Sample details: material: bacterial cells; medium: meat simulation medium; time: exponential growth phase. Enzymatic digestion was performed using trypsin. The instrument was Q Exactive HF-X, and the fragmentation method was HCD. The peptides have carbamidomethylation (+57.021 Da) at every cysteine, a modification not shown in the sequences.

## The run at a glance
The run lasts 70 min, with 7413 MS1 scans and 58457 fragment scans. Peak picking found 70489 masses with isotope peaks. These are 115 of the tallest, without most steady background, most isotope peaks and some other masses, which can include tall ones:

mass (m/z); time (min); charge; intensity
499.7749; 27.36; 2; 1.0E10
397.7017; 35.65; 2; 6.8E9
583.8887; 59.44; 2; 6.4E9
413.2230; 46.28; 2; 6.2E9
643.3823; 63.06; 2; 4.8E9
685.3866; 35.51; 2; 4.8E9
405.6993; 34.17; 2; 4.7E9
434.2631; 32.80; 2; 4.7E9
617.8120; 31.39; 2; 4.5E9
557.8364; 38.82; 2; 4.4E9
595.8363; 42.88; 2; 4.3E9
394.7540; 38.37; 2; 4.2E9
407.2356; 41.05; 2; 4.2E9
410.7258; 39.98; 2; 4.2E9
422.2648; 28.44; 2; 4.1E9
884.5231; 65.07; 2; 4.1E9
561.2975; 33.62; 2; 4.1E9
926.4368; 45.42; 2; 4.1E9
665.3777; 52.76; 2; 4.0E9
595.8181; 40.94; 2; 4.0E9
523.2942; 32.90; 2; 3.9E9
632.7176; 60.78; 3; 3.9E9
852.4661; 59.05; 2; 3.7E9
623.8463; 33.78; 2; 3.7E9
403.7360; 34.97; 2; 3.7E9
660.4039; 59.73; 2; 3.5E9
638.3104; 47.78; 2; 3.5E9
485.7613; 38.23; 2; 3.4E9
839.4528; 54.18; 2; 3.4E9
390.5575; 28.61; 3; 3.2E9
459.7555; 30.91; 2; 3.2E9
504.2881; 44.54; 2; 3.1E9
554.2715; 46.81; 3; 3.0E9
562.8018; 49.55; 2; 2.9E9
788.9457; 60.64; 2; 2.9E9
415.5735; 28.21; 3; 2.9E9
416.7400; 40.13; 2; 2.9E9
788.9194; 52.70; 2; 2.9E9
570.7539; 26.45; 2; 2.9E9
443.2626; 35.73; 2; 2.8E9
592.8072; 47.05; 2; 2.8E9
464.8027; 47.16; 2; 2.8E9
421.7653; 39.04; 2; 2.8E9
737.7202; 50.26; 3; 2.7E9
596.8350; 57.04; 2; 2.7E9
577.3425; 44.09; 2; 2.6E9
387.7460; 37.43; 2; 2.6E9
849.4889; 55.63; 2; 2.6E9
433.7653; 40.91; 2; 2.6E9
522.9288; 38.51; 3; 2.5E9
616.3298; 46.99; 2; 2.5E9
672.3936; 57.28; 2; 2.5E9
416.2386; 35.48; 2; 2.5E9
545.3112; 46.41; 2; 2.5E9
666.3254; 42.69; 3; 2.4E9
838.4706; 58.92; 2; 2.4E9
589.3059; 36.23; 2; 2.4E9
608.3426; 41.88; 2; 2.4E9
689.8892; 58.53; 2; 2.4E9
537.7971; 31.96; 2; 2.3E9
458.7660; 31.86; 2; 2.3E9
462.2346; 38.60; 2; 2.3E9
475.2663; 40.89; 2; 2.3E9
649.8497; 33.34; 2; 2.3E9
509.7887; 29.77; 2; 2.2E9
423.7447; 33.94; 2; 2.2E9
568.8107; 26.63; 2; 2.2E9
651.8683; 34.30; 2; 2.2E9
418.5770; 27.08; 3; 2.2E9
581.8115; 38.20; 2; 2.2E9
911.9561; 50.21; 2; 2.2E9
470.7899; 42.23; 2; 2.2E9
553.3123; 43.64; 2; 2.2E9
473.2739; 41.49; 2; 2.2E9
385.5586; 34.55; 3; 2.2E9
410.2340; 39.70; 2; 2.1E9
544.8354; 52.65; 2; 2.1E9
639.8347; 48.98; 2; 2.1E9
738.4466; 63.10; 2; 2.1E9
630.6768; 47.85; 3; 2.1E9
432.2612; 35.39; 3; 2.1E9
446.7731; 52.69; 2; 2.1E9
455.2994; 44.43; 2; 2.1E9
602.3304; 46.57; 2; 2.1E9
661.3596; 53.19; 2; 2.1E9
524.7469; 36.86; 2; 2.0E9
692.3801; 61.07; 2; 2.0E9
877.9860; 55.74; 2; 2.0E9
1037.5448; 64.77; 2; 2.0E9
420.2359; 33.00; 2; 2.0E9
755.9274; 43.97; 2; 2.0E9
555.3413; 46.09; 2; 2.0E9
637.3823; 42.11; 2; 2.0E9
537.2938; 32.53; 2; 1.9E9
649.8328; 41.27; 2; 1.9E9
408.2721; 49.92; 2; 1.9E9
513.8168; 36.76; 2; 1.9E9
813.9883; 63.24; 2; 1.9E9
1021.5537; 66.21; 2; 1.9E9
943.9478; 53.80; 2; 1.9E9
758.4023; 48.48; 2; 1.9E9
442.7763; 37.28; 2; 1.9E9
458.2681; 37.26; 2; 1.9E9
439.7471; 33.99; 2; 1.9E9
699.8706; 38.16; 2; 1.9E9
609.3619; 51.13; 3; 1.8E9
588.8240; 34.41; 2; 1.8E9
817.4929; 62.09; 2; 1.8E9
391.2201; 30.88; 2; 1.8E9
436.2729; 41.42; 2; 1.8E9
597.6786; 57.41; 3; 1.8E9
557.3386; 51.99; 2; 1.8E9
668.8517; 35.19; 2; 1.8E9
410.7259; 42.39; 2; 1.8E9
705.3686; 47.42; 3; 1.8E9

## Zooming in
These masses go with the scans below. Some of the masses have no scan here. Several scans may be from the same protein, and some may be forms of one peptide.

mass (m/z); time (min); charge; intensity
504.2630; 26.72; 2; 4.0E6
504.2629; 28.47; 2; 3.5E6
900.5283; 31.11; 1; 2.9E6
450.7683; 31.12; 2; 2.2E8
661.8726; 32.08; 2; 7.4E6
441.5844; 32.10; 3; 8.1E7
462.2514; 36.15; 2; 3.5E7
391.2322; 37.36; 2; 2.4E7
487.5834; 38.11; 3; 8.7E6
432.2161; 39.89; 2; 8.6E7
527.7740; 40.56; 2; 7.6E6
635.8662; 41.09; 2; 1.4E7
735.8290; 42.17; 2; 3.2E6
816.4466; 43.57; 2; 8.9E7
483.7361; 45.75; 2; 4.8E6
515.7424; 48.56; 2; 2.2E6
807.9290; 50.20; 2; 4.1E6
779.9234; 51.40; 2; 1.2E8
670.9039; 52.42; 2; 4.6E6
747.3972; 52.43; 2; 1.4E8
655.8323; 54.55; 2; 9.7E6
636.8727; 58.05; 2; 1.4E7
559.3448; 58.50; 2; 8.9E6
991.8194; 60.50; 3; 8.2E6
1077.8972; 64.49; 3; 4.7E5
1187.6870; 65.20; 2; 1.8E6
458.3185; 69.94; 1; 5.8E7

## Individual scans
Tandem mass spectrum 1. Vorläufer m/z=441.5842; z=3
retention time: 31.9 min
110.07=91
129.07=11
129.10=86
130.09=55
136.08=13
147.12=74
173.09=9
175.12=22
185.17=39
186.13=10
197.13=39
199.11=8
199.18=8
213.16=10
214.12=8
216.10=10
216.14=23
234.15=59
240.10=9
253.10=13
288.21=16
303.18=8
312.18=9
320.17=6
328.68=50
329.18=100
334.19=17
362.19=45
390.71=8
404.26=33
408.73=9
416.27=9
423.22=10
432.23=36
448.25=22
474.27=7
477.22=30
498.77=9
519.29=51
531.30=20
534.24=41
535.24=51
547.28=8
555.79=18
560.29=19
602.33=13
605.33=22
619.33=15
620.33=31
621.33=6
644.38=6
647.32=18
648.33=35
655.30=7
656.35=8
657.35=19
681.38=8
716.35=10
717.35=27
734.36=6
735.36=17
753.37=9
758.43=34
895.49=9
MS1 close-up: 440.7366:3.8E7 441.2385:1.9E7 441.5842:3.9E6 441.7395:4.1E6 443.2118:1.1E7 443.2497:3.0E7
Top hit: IVNTHGVQGELR
Estimated probability: 99%
Assignments: 110.07 is Imm-H | 175.12 is y(1) | 185.17 is a(2) | 213.16 is b(2) | 288.21 is y(2) | 448.25 is y(8) 2+ | 474.27 is y(4) | 498.77 is y(9) 2+ | 547.28 is y(10)-NH3 2+ | 555.79 is y(10) 2+ | 602.33 is y(5) | 605.33 is y(11) 2+ | 758.43 is y(7) | 895.49 is y(8)

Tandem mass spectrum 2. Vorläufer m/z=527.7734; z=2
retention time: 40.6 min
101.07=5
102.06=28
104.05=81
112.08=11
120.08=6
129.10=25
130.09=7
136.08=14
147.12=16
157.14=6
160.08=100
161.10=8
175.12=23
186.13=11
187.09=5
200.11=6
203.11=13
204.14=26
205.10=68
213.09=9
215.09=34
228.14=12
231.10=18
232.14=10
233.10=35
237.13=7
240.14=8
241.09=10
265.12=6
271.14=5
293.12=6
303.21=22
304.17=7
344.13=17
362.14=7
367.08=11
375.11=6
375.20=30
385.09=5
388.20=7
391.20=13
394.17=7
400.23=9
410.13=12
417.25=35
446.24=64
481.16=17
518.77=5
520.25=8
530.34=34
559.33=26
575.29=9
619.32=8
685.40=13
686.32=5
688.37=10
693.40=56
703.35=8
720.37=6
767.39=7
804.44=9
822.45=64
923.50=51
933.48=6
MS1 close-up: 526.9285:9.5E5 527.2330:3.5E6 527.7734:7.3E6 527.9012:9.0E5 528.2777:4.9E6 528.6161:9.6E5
Top hit: MTEYLNVGK
Estimated probability: 99%
Assignments: 102.06 is Imm-E | 104.05 is Imm-M | 129.10 is y(1)-H2O | 130.09 is y(1)-NH3 | 136.08 is Imm-Y | 147.12 is y(1) | 186.13 is y(2)-H2O | 203.11 is int TE-CO | 204.14 is y(2) | 205.10 is a(2) | 213.09 is int TE-H2O | 215.09 is b(2)-H2O | 228.14 is int LN | 231.10 is int TE | 233.10 is b(2) | 265.12 is int EY-CO | 271.14 is int NVG | 293.12 is int EY | 303.21 is y(3) | 344.13 is b(3)-H2O | 362.14 is b(3) | 391.20 is int YLN | 394.17 is int TEY | 400.23 is y(4)-NH3 | 417.25 is y(4) | 518.77 is precursor-H2O 2+ | 520.25 is int EYLN | 530.34 is y(5) | 693.40 is y(6) | 804.44 is y(7)-H2O | 822.45 is y(7) | 923.50 is y(8)

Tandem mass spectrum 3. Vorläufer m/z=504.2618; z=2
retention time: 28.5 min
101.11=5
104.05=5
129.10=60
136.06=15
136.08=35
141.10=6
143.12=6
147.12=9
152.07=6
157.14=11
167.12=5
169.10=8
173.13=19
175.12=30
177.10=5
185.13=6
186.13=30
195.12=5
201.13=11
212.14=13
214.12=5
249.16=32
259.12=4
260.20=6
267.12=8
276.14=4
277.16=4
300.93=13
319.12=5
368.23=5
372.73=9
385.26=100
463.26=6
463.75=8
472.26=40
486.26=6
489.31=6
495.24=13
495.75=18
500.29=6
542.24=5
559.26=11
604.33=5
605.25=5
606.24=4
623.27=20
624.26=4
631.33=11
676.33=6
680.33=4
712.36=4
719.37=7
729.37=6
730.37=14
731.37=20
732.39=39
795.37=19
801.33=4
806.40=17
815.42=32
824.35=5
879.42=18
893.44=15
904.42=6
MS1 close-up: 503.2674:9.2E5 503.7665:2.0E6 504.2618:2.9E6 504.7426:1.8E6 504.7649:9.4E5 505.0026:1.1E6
Top hit: KM(+15.99)TMDPIR
Estimated probability: 99%
Assignments: 101.11 is a(1) | 104.05 is Imm-M | 175.12 is y(1) | 212.14 is b(2)-CH4SO | 259.12 is b(2)-NH3 | 276.14 is b(2) | 368.23 is y(3)-NH3 | 385.26 is y(3) | 472.26 is precursor-CH4SO 2+ | 495.75 is precursor-NH3 2+ | 500.29 is y(4) | 559.26 is b(5)-CH4SO | 605.25 is b(5)-H2O | 606.24 is b(5)-NH3 | 623.27 is b(5) | 631.33 is y(5) | 815.42 is y(7)-CH4SO | 879.42 is y(7)

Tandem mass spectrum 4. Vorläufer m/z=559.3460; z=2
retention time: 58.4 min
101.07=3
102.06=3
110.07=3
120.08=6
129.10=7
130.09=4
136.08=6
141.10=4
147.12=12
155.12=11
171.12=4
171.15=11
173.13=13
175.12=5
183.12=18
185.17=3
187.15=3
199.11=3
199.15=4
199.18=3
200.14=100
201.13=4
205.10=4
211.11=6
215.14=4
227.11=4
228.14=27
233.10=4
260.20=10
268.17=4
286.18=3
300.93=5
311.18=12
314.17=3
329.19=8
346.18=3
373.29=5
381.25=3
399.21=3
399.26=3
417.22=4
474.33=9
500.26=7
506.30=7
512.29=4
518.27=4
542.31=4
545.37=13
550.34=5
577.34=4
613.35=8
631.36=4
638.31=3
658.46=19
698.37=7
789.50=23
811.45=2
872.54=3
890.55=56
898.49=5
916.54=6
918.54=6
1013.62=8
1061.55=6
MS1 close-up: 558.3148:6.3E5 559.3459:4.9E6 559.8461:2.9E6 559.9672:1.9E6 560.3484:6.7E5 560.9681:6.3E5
Top hit: NLTMLATIIK
Estimated probability: 99%
Assignments: 129.10 is y(1)-H2O | 130.09 is y(1)-NH3 | 147.12 is y(1) | 187.15 is int LT-CO | 200.14 is a(2) | 205.10 is int TM-CO | 211.11 is b(2)-NH3 | 215.14 is int LT | 228.14 is b(2) | 233.10 is int TM | 260.20 is y(2) | 268.17 is int LAT-H2O | 286.18 is int LAT | 311.18 is b(3)-H2O | 329.19 is b(3) | 346.18 is int LTM | 373.29 is y(3) | 399.26 is int LATI | 417.22 is int TMLA | 474.33 is y(4) | 545.37 is y(5) | 550.34 is precursor-H2O 2+ | 658.46 is y(6) | 789.50 is y(7) | 872.54 is y(8)-H2O | 890.55 is y(8)
Likely also present: IGADFLYSLGTLHDR (3+, m/z 559.97): 171.12 is b(2) | 175.12 is y(1) | 698.37 is y(6) | 811.45 is y(7) | 898.49 is y(8) | 1061.55 is y(9)

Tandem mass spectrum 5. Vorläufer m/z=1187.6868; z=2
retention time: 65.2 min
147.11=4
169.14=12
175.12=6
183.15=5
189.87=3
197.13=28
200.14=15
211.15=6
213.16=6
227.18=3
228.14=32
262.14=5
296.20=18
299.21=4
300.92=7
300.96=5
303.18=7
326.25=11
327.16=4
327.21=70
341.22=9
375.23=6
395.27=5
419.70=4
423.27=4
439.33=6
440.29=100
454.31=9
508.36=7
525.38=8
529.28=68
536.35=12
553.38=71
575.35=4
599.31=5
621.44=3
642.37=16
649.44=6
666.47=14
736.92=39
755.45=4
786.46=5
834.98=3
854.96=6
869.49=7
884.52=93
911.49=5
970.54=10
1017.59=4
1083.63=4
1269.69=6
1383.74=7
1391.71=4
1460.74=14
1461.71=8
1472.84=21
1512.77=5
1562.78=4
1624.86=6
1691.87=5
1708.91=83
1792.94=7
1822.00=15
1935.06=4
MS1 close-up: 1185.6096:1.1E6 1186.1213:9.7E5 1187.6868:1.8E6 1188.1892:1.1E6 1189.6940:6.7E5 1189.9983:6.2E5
Top hit: NIVIILPVENGEITNLLPEQR
Estimated probability: 99%
Assignments: 169.14 is int PV-CO | 175.12 is y(1) | 183.15 is int LP-CO | 197.13 is int PV | 200.14 is a(2) | 211.15 is int LP | 213.16 is int IV | 227.18 is int II | 228.14 is b(2) | 299.21 is a(3) | 303.18 is y(2) | 326.25 is int IVI | 327.21 is b(3) | 341.22 is int NLL | 423.27 is b(4)-NH3 | 439.33 is int IVII | 440.29 is b(4) | 525.38 is a(5) | 529.28 is y(4) | 536.35 is b(5)-NH3 | 553.38 is b(5) | 642.37 is y(5) | 649.44 is b(6)-NH3 | 666.47 is b(6) | 755.45 is y(6) | 854.96 is y(15) 2+ | 869.49 is y(7) | 911.49 is y(16) 2+ | 970.54 is y(8) | 1083.63 is y(9) | 1269.69 is y(11) | 1383.74 is y(12) | 1512.77 is y(13) | 1691.87 is y(15)-NH3 | 1708.91 is y(15) | 1822.00 is y(16) | 1935.06 is y(17)

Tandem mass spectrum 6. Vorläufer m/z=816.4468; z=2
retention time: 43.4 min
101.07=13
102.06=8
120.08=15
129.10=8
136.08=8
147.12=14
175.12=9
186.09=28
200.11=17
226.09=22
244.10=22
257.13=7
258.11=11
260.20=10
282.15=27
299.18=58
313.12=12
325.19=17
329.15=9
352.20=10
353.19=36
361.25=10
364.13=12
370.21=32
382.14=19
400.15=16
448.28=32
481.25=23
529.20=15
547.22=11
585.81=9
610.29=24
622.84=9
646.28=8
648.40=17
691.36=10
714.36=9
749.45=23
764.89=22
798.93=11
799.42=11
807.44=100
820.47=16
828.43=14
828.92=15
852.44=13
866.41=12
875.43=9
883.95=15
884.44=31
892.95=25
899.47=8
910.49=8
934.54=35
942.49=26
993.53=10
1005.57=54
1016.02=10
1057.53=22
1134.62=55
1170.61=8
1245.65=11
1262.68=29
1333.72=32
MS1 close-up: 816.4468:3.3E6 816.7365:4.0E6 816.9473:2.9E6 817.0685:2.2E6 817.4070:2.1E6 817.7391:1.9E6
Top hit: QGLAQEANATSISTLK
Estimated probability: 99%
Assignments: 101.07 is a(1) | 102.06 is Imm-E | 129.10 is y(1)-H2O | 147.12 is y(1) | 186.09 is b(2) | 200.11 is int AQ | 257.13 is int ANA | 258.11 is int QE | 260.20 is y(2) | 282.15 is b(3)-NH3 | 299.18 is b(3) | 329.15 is int AQE | 352.20 is b(4)-H2O | 353.19 is b(4)-NH3 | 361.25 is y(3) | 370.21 is b(4) | 448.28 is y(4) | 481.25 is b(5)-NH3 | 610.29 is b(6)-NH3 | 622.84 is y(12)-H2O 2+ | 648.40 is y(6) | 749.45 is y(7) | 807.44 is precursor-H2O 2+ | 866.41 is b(9)-NH3 | 934.54 is y(9) | 1005.57 is y(10) | 1134.62 is y(11) | 1245.65 is y(12)-NH3 | 1262.68 is y(12) | 1333.72 is y(13)

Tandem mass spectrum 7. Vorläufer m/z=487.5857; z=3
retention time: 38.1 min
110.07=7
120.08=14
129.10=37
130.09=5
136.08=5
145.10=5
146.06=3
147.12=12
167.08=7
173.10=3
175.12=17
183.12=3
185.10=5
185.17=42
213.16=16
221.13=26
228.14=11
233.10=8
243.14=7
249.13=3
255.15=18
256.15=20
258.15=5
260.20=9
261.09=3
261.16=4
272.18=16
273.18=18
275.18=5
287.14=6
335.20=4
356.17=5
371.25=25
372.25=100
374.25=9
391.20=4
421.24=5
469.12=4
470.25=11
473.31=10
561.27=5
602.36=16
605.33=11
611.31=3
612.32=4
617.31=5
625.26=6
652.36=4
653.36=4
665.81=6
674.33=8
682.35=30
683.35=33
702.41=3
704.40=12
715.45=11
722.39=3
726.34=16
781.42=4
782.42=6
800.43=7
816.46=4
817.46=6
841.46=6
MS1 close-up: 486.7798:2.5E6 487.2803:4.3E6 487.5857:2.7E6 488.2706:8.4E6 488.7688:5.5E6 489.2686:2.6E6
Top hit: LNDNYHVTLTDR
Estimated probability: 90%
Assignments: 110.07 is Imm-H | 136.08 is Imm-Y | 175.12 is y(1) | 228.14 is b(2) | 391.20 is y(3) | 421.24 is y(7) 2+ | 605.33 is y(5) | 617.31 is y(10) 2+ | 665.81 is y(11)-NH3 2+ | 674.33 is y(11) 2+ | 704.40 is y(6) | 841.46 is y(7)

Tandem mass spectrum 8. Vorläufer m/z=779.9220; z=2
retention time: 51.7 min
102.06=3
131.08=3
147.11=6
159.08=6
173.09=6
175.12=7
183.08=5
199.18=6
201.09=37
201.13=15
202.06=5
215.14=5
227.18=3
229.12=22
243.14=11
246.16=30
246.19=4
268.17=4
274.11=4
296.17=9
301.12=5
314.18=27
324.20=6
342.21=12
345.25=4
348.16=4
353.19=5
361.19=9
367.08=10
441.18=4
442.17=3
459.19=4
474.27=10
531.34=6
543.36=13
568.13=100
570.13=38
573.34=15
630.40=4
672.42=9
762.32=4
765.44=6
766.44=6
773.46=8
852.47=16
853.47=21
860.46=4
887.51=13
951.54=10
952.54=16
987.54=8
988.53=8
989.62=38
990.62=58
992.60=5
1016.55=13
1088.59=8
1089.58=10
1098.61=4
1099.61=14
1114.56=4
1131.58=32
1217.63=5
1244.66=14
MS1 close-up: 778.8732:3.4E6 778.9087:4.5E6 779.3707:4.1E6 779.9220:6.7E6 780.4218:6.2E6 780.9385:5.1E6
Top hit: EVLETGANDVWVVK
Estimated probability: 90%
Assignments: 102.06 is a(1) | 147.11 is y(1) | 201.13 is a(2) | 229.12 is b(2) | 246.19 is y(2) | 324.20 is b(3)-H2O | 342.21 is b(3) | 345.25 is y(3) | 531.34 is y(4) | 630.40 is y(5) | 987.54 is y(9) | 1088.59 is y(10) | 1217.63 is y(11)
Likely also present: EALLDENTVVLDAR (2+, m/z 779.42): 175.12 is y(1) | 201.09 is b(2) | 246.16 is y(2) | 314.18 is b(3) | 361.19 is y(3) | 474.27 is y(4) | 573.34 is y(5) | 672.42 is y(6) | 773.46 is y(7) | 887.51 is y(8) | 1016.55 is y(9) | 1131.58 is y(10) | 1244.66 is y(11)

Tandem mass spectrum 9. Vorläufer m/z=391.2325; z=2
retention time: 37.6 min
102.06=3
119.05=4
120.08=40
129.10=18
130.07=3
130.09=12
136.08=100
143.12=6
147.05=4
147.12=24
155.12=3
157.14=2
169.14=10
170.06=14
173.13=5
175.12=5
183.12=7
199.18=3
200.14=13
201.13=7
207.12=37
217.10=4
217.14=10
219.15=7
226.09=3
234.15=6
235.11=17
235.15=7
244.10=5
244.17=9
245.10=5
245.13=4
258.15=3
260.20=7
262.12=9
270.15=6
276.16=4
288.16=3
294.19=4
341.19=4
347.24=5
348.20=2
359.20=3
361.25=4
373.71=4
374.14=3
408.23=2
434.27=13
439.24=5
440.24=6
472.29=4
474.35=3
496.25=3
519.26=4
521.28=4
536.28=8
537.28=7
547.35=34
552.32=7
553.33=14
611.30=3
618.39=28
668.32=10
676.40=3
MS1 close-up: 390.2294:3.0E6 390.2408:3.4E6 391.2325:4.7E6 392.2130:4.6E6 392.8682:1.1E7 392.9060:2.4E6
Top hit: YALSSIK
Estimated probability: 99%
Assignments: 129.10 is y(1)-H2O | 130.09 is y(1)-NH3 | 136.08 is Imm-Y | 147.12 is y(1) | 173.13 is int LS-CO | 183.12 is int LS-H2O | 201.13 is int LS | 207.12 is a(2) | 217.10 is b(2)-H2O | 235.11 is b(2) | 260.20 is y(2) | 270.15 is int LSS-H2O | 288.16 is int LSS | 347.24 is y(3) | 348.20 is b(3) | 359.20 is int ALSS | 434.27 is y(4) | 547.35 is y(5) | 618.39 is y(6)

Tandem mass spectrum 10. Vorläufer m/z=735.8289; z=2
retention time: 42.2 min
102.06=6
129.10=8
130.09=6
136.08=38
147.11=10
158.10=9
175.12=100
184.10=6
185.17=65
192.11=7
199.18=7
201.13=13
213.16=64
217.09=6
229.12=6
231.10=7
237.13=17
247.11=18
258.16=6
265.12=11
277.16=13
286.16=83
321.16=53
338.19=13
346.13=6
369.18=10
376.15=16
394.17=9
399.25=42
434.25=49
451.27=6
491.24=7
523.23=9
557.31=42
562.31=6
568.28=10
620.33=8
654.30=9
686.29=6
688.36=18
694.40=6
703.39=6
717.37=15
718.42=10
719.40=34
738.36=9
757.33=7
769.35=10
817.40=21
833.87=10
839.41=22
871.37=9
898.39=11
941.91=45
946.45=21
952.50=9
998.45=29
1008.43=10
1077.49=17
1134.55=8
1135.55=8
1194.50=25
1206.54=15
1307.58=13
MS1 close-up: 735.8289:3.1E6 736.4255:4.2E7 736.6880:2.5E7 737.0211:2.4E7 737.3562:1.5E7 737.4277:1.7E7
Top hit: YTEMEEMPAVDR
Estimated probability: 99%
Assignments: 102.06 is Imm-E | 136.08 is Imm-Y | 158.10 is y(1)-NH3 | 175.12 is y(1) | 237.13 is a(2) | 247.11 is b(2)-H2O | 265.12 is b(2) | 376.15 is b(3)-H2O | 394.17 is b(3) | 557.31 is y(5) | 654.30 is y(11) 2+ | 688.36 is y(6) | 817.40 is y(7) | 946.45 is y(8) | 1077.49 is y(9) | 1206.54 is y(10) | 1307.58 is y(11)
Likely also present: VLISEETEIGEHNAYSCEK (3+, m/z 736.69): 147.11 is y(1) | 213.16 is b(2) | 686.29 is y(5) | 757.33 is y(6) | 871.37 is y(7) | 1194.50 is y(10)

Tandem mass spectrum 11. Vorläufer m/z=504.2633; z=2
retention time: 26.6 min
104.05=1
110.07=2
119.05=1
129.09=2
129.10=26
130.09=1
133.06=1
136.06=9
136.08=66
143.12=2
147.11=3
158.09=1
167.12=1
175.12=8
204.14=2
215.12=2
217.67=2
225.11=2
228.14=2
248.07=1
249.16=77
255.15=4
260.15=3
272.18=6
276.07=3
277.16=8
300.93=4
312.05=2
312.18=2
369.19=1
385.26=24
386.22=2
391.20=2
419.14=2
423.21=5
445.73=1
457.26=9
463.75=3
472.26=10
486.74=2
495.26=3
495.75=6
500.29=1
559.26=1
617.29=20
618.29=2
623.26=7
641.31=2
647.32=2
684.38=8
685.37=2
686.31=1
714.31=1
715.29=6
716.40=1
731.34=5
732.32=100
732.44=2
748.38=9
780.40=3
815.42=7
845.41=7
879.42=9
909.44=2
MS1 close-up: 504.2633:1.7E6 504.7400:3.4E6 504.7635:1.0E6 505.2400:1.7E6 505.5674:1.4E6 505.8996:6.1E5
The same precursor as scan 3, but 2 min earlier. A modification may sit on another residue here, which would move the fragments between the two sites. Shared peaks include scan 3's b(5), y(1), y(3), y(4) and y(7).
Top hit: KMTM(+15.99)DPIR
Estimated probability: 95%
Assignments: 104.05 is Imm-M | 158.09 is y(1)-NH3 | 175.12 is y(1) | 260.15 is b(2) | 385.26 is y(3) | 472.26 is precursor-CH4SO 2+ | 495.26 is precursor-H2O 2+ | 495.75 is precursor-NH3 2+ | 500.29 is y(4) | 559.26 is b(5)-CH4SO | 623.26 is b(5) | 684.38 is y(6)-CH4SO | 748.38 is y(6) | 815.42 is y(7)-CH4SO | 879.42 is y(7)

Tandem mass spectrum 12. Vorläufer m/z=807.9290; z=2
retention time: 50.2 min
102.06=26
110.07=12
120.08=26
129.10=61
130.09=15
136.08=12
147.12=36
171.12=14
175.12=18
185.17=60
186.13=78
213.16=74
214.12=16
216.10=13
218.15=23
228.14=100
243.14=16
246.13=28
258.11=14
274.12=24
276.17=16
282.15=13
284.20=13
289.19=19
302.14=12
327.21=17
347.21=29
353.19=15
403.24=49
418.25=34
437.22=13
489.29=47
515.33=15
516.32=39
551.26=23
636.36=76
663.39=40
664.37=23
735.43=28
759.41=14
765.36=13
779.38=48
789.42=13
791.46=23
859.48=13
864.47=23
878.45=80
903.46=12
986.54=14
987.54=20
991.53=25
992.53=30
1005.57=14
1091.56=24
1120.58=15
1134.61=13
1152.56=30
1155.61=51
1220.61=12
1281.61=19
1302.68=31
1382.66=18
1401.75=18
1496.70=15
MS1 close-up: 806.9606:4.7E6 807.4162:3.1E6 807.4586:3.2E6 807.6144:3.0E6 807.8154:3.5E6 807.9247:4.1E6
Against scan 6, the neutral mass is about 17.04 Da lighter. Recurring here: scan 6's y(1), y(10) and y(11). Moved by the same mass: scan 6's b(4) to 353.19.
Top hit: (-17.03)-QGLAQEANATSISTLK
Estimated probability: 90%
Assignments: 102.06 is Imm-E | 129.10 is y(1)-H2O | 130.09 is y(1)-NH3 | 147.12 is y(1) | 282.15 is b(3) | 353.19 is b(4) | 1005.57 is y(10) | 1134.61 is y(11)

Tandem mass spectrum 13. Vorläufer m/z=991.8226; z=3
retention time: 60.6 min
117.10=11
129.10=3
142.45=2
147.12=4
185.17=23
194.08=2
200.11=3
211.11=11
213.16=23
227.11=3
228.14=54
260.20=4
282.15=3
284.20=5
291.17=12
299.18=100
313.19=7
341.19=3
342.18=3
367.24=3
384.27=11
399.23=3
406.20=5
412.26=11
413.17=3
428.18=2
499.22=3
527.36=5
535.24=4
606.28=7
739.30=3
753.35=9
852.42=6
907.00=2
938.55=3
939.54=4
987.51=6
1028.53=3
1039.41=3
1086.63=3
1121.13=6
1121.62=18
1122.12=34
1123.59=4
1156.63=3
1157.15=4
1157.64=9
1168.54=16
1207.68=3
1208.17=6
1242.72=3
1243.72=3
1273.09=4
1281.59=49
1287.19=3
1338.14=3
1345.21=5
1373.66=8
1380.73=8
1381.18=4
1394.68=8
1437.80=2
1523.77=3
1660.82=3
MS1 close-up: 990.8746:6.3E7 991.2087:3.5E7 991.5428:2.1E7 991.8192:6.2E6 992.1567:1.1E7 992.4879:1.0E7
Top hit: VQALPEGEYYYHEILGCVVFAEDGSK
Estimated probability: 99%
Assignments: 129.10 is y(1)-H2O | 147.12 is y(1) | 200.11 is int QA | 211.11 is b(2)-NH3 | 227.11 is int PE | 228.14 is b(2) | 282.15 is b(3)-NH3 | 284.20 is int ILG | 291.17 is y(3) | 299.18 is b(3) | 313.19 is int QAL | 384.27 is a(4) | 406.20 is y(4) | 412.26 is b(4) | 413.17 is int PEGE | 535.24 is y(5) | 606.28 is y(6) | 739.30 is int PEGEYY | 753.35 is y(7) | 852.42 is y(8) | 1168.54 is y(11) | 1273.09 is y(22)-NH3 2+ | 1281.59 is y(22) 2+ | 1338.14 is y(23) 2+ | 1373.66 is y(24) 2+ | 1523.77 is y(14) | 1660.82 is y(15)

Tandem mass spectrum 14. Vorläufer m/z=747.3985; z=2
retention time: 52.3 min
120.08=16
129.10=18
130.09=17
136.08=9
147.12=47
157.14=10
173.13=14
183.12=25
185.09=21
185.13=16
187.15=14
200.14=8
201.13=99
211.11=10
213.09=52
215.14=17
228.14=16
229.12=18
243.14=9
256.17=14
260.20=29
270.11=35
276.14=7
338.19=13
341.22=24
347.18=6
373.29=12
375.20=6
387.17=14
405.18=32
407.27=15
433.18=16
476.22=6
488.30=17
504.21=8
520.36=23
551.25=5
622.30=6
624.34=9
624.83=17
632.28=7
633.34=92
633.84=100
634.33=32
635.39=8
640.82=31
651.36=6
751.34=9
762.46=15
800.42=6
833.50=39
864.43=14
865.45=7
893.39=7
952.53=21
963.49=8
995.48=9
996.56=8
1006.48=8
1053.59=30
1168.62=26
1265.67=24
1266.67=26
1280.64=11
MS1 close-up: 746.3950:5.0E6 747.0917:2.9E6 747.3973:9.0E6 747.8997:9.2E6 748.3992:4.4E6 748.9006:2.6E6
Top hit: EVPDGYAQNFLIK
Estimated probability: 99%
Assignments: 120.08 is Imm-F | 129.10 is y(1)-H2O | 130.09 is y(1)-NH3 | 136.08 is Imm-Y | 147.12 is y(1) | 185.09 is int PD-CO | 201.13 is a(2) | 211.11 is b(2)-H2O | 213.09 is int PD | 229.12 is b(2) | 260.20 is y(2) | 270.11 is int PDG | 373.29 is y(3) | 433.18 is int PDGY | 488.30 is int NFLI | 520.36 is y(4) | 624.34 is y(11)-H2O 2+ | 624.83 is y(11)-NH3 2+ | 632.28 is int PDGYAQ | 633.34 is y(11) 2+ | 633.84 is y(11) 2+ M+1 | 762.46 is y(6) | 833.50 is y(7) | 996.56 is y(8) | 1053.59 is y(9) | 1168.62 is y(10) | 1265.67 is y(11) | 1266.67 is y(11) M+1

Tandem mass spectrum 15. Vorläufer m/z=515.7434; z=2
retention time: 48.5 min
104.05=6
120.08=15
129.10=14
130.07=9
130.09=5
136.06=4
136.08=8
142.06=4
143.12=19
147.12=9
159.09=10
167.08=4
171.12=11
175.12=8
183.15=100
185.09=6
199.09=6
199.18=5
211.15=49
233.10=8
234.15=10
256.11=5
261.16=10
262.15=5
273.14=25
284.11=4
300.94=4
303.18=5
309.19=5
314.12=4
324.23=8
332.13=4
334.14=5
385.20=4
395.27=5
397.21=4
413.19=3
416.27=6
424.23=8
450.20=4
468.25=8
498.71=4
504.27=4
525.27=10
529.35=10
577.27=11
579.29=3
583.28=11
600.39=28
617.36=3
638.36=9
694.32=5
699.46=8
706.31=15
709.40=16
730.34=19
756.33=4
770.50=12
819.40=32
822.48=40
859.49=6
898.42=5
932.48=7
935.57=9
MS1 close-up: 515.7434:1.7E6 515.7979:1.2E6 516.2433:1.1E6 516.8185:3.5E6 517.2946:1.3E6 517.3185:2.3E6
Top hit: NWFDAYSK
Estimated probability: 99%
Assignments: 120.08 is Imm-F | 129.10 is y(1)-H2O | 130.09 is y(1)-NH3 | 136.08 is Imm-Y | 147.12 is y(1) | 159.09 is Imm-W | 234.15 is y(2) | 273.14 is a(2) | 284.11 is b(2)-NH3 | 397.21 is y(3) | 450.20 is y(7)-NH3 2+ | 468.25 is y(4) | 583.28 is y(5) | 730.34 is y(6) | 898.42 is y(7)-H2O

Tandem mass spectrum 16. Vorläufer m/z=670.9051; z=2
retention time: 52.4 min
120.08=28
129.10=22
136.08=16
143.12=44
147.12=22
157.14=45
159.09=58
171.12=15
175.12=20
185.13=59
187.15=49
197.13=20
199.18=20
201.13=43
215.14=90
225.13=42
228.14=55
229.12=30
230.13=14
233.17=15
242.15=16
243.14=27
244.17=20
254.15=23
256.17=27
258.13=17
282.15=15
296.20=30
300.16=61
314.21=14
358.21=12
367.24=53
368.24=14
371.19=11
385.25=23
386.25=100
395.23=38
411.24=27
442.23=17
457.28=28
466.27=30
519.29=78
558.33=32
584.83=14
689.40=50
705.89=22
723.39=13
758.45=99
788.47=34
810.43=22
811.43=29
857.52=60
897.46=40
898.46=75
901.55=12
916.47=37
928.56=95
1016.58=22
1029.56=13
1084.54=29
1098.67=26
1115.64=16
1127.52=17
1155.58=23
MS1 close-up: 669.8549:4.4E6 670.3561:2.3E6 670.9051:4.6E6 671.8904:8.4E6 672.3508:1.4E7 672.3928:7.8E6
Top hit: ELGIAVSLTAPAAK
Estimated probability: 99%
Assignments: 129.10 is y(1)-H2O | 147.12 is y(1) | 201.13 is y(2)-NH3 | 215.14 is a(2) | 225.13 is b(2)-H2O | 242.15 is int GIA | 243.14 is b(2) | 282.15 is b(3)-H2O | 300.16 is b(3) | 368.24 is y(4)-H2O | 386.25 is y(4) | 395.23 is b(4)-H2O | 457.28 is y(5) | 466.27 is b(5)-H2O | 558.33 is y(6) | 758.45 is y(8) | 857.52 is y(9) | 928.56 is y(10) | 1098.67 is y(12)

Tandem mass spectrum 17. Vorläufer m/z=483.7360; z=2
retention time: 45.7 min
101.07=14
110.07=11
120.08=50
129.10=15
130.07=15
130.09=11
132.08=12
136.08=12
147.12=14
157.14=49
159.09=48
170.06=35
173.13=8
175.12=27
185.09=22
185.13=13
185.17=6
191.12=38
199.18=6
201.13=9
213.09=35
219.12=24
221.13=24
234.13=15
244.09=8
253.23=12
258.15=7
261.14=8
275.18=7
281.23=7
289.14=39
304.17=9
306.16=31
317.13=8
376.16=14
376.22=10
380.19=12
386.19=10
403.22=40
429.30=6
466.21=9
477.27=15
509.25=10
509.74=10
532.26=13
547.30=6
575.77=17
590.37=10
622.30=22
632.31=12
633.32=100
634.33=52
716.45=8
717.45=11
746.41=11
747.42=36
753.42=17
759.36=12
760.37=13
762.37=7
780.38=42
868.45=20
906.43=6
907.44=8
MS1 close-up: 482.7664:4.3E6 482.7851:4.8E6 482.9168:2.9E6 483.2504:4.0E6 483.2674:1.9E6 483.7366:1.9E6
Top hit: WFTEPMR
Estimated probability: 99%
Assignments: 120.08 is Imm-F | 159.09 is Imm-W | 175.12 is y(1) | 289.14 is y(2)-NH3 | 306.16 is y(2) | 386.19 is y(3)-NH3 | 403.22 is y(3) | 532.26 is y(4) | 633.32 is y(5) | 762.37 is y(6)-H2O | 780.38 is y(6)

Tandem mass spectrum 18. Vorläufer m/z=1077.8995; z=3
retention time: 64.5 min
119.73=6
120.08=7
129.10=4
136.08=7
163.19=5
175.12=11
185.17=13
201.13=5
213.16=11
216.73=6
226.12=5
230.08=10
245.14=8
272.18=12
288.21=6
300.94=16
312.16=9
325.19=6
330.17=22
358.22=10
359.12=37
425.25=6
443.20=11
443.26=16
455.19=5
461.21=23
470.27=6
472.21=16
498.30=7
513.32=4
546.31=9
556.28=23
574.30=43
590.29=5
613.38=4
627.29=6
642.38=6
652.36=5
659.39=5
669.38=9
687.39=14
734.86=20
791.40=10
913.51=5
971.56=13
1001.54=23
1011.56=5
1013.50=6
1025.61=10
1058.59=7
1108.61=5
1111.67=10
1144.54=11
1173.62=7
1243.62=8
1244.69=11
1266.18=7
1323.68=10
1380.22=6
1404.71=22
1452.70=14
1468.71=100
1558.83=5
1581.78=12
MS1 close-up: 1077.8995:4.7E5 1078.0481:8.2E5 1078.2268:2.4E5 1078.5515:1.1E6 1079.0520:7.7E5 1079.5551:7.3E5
Top hit: DNEIIDWETLPTEGEQYLISPIELEKR selected as M+1
Estimated probability: 90%
Assignments: 136.08 is Imm-Y | 175.12 is y(1) | 230.08 is b(2) | 359.12 is b(3) | 455.19 is b(4)-NH3 | 472.21 is b(4) | 971.56 is y(8) | 1001.54 is y(17) 2+ | 1108.61 is y(19) 2+ | 1266.18 is y(21) 2+ | 1323.68 is y(22) 2+ | 1380.22 is y(23) 2+

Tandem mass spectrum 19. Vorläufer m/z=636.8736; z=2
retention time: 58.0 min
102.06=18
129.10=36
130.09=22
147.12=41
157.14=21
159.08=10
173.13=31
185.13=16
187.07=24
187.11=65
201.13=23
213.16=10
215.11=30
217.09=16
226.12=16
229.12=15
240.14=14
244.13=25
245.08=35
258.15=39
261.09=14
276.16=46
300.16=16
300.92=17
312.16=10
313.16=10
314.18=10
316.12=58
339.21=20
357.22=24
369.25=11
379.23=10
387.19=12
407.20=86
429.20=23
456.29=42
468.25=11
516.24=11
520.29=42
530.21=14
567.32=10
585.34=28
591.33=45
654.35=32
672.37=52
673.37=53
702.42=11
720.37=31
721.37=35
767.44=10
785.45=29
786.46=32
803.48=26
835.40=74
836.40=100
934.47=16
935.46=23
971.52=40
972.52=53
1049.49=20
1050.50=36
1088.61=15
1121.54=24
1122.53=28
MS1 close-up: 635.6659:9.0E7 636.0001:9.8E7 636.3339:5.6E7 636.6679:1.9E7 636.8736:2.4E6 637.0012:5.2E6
Top hit: LADGLTALLTER
Estimated probability: 90%
Assignments: 102.06 is Imm-E | 157.14 is a(2) | 185.13 is b(2) | 300.16 is b(3) | 786.46 is y(7)-NH3 | 803.48 is y(7) | 1088.61 is y(10)
Likely also present: DKLVESIADVDEAIMEK (3+, m/z 635.67): 147.12 is y(1) | 244.13 is b(2) | 276.16 is y(2) | 357.22 is b(3) | 407.20 is y(3) | 456.29 is b(4) | 520.29 is y(4) | 585.34 is b(5) | 591.33 is y(5) | 672.37 is b(6) | 720.37 is y(6) | 785.45 is b(7) | 835.40 is y(7) | 934.47 is y(8) | 971.52 is b(9) | 1049.49 is y(9)

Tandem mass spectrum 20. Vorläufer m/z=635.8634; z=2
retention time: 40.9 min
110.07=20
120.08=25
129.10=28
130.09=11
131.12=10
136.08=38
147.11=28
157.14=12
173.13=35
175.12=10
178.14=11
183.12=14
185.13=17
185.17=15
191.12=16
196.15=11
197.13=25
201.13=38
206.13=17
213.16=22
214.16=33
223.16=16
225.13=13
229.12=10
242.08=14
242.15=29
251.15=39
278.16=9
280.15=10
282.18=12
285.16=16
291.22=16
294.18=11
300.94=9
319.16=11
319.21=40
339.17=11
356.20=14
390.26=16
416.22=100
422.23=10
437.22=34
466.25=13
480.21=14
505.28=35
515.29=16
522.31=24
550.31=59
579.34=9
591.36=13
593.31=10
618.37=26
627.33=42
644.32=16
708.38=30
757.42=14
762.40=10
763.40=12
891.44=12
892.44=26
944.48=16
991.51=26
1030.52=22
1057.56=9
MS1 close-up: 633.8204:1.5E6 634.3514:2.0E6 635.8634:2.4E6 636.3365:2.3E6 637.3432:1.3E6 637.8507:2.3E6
Top hit: none found

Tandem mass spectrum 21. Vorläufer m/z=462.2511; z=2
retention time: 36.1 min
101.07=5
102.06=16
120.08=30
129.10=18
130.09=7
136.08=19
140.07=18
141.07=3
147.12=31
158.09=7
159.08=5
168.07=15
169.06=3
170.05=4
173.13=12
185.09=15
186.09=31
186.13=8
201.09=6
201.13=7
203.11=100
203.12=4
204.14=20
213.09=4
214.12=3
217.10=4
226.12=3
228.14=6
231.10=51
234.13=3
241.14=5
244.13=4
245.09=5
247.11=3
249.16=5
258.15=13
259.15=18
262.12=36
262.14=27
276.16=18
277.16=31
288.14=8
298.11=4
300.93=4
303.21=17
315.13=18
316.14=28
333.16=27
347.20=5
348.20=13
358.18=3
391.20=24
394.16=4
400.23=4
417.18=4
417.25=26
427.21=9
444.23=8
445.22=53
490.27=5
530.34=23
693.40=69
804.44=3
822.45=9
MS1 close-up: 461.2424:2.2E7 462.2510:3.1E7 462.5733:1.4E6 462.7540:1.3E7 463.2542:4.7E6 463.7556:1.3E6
Compared with scan 2, this peptide measures about 131.04 Da lighter. Recurring here: that scan's y(1), y(2), y(3), y(4), y(5), y(6) and y(7). Shifted by that mass: scan 2's b(3) to 231.10 (b(2) here).
Top hit: TEYLNVGK
Estimated probability: 99%
Assignments: 102.06 is Imm-E | 129.10 is y(1)-H2O | 130.09 is y(1)-NH3 | 136.08 is Imm-Y | 147.12 is y(1) | 186.13 is y(2)-H2O | 203.11 is a(2) | 204.14 is y(2) | 213.09 is b(2)-H2O | 231.10 is b(2) | 303.21 is y(3) | 391.20 is int YLN | 394.16 is b(3) | 417.25 is y(4) | 490.27 is int YLNV | 530.34 is y(5) | 693.40 is y(6) | 804.44 is y(7)-H2O | 822.45 is y(7)

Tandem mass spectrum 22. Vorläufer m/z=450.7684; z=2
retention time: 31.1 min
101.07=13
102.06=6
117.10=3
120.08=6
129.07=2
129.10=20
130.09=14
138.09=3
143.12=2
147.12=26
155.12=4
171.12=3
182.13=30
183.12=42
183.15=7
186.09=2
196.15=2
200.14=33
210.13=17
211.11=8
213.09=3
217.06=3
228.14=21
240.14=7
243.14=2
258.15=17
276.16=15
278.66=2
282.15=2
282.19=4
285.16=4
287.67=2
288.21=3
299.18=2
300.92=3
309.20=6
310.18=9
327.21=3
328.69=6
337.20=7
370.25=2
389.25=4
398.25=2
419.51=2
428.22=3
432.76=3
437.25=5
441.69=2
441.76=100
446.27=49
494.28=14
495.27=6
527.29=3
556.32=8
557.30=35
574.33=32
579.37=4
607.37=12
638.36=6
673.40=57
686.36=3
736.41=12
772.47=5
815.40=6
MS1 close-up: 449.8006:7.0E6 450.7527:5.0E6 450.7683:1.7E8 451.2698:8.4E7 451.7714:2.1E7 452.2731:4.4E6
Top hit: QVVQGLEK
Estimated probability: 99%
Assignments: 101.07 is a(1) | 102.06 is Imm-E | 129.10 is y(1)-H2O | 130.09 is y(1)-NH3 | 143.12 is int GL-CO | 147.12 is y(1) | 171.12 is int GL | 186.09 is int QG | 200.14 is a(2) | 210.13 is b(2)-H2O | 211.11 is b(2)-NH3 | 228.14 is b(2) | 243.14 is int LE | 258.15 is y(2)-H2O | 276.16 is y(2) | 278.66 is y(5)-H2O 2+ | 285.16 is int VQG | 287.67 is y(5) 2+ | 299.18 is int QGL | 309.20 is b(3)-H2O | 310.18 is b(3)-NH3 | 327.21 is b(3) | 328.69 is y(6)-NH3 2+ | 337.20 is y(6) 2+ | 389.25 is y(3) | 398.25 is int VQGL | 428.22 is int QGLE | 437.25 is b(4)-H2O | 441.76 is precursor-H2O 2+ | 446.27 is y(4) | 494.28 is b(5)-H2O | 495.27 is b(5)-NH3 | 556.32 is y(5)-H2O | 557.30 is y(5)-NH3 | 574.33 is y(5) | 607.37 is b(6)-H2O | 673.40 is y(6) | 736.41 is b(7)-H2O | 772.47 is y(7)

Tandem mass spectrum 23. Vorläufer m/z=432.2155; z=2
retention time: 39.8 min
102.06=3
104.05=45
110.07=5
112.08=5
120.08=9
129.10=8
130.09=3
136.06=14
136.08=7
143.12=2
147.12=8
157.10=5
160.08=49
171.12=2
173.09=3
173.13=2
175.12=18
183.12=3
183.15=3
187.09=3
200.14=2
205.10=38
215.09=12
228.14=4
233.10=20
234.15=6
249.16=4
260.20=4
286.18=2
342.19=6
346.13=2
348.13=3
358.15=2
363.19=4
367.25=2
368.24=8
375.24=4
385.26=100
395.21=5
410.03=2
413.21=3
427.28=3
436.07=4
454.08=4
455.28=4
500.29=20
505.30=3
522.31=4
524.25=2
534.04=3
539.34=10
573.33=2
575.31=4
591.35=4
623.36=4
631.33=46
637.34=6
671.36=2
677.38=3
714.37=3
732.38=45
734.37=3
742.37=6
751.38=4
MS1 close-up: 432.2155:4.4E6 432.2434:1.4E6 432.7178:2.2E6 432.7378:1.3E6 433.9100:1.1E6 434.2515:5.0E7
Compared with scan 3, this peptide measures about 144.09 Da lighter. Shared peaks include scan 3's y(1), y(3), y(4) and y(5).
Top hit: MTMDPIR
Estimated probability: 99%
Assignments: 104.05 is Imm-M | 175.12 is y(1) | 205.10 is a(2) | 215.09 is b(2)-H2O | 233.10 is b(2) | 346.13 is b(3)-H2O | 348.13 is int TMD | 367.25 is y(3)-H2O | 368.24 is y(3)-NH3 | 385.26 is y(3) | 500.29 is y(4) | 631.33 is y(5) | 714.37 is y(6)-H2O | 732.38 is y(6)
Likely also present: RGAGISETFTVR (3+, m/z 431.91): 342.19 is b(4) | 375.24 is y(3) | 455.28 is b(5) | 522.31 is y(4) | 623.36 is y(5) | 671.36 is b(7)

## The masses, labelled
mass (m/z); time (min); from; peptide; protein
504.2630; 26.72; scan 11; KMTM(+15.99)DPIR; rplI
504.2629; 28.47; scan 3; KM(+15.99)TMDPIR; rplI
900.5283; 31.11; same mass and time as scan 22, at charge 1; QVVQGLEK; rplI
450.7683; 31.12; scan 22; QVVQGLEK; rplI
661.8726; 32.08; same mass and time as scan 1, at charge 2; IVNTHGVQGELR; rimM
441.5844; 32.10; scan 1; IVNTHGVQGELR; rimM
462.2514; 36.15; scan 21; TEYLNVGK; rimM
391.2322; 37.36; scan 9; YALSSIK; DNA polymerase III subunit alpha (A0A1D2LZ02)
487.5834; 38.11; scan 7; LNDNYHVTLTDR; DNA polymerase III subunit alpha (A0A1D2LZ02)
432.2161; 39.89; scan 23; MTMDPIR; rplI
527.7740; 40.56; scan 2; MTEYLNVGK; rimM
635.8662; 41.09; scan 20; unknown; -
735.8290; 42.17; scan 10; YTEMEEMPAVDR; DNA polymerase III subunit alpha (A0A1D2LZ02)
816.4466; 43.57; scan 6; QGLAQEANATSISTLK; rplI
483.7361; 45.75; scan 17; WFTEPMR; DNA polymerase III subunit alpha (A0A1D2LZ02)
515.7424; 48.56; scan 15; NWFDAYSK; DNA polymerase III subunit alpha (A0A1D2LZ02)
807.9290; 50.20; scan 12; (-17.03)-QGLAQEANATSISTLK; rplI
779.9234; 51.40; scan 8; EVLETGANDVWVVK; rimM
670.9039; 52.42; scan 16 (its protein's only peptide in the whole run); ELGIAVSLTAPAAK; Lrp/AsnC family transcriptional regulator (A0A1D2L906) (rests on one peptide)
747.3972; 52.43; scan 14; EVPDGYAQNFLIK; rplI
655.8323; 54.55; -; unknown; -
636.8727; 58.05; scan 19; LADGLTALLTER; DNA polymerase III subunit alpha (A0A1D2LZ02)
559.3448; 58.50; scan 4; NLTMLATIIK; DNA polymerase III subunit alpha (A0A1D2LZ02)
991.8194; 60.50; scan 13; VQALPEGEYYYHEILGCVVFAEDGSK; rimM
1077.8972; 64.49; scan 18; DNEIIDWETLPTEGEQYLISPIELEKR selected as M+1; DNA polymerase III subunit alpha (A0A1D2LZ02)
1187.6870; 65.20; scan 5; NIVIILPVENGEITNLLPEQR; DNA polymerase III subunit alpha (A0A1D2LZ02)
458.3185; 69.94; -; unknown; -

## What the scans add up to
- Scans 1, 2, 8, 13 and 21: 5 peptides of Ribosome maturation factor RimM (rimM, A0A1D2JXD1). These scans cover residues 1-21, 92-117 and 123-136 of its 172 residues.
- Scans 3, 6, 11, 12, 14, 22 and 23: 5 peptides of Large ribosomal subunit protein bL9 (rplI, A0A1D2L124). These scans cover residues 20-48, 97-104 and 114-121 of its 148 residues.
- Scans 4, 5, 7, 9, 10, 15, 17, 18 and 19: 9 peptides of DNA polymerase III subunit alpha (CNY62_08770, A0A1D2LZ02). These scans cover residues 113-141, 198-231, 528-537, 787-793, 890-901 and 1070-1093 of its 1098 residues.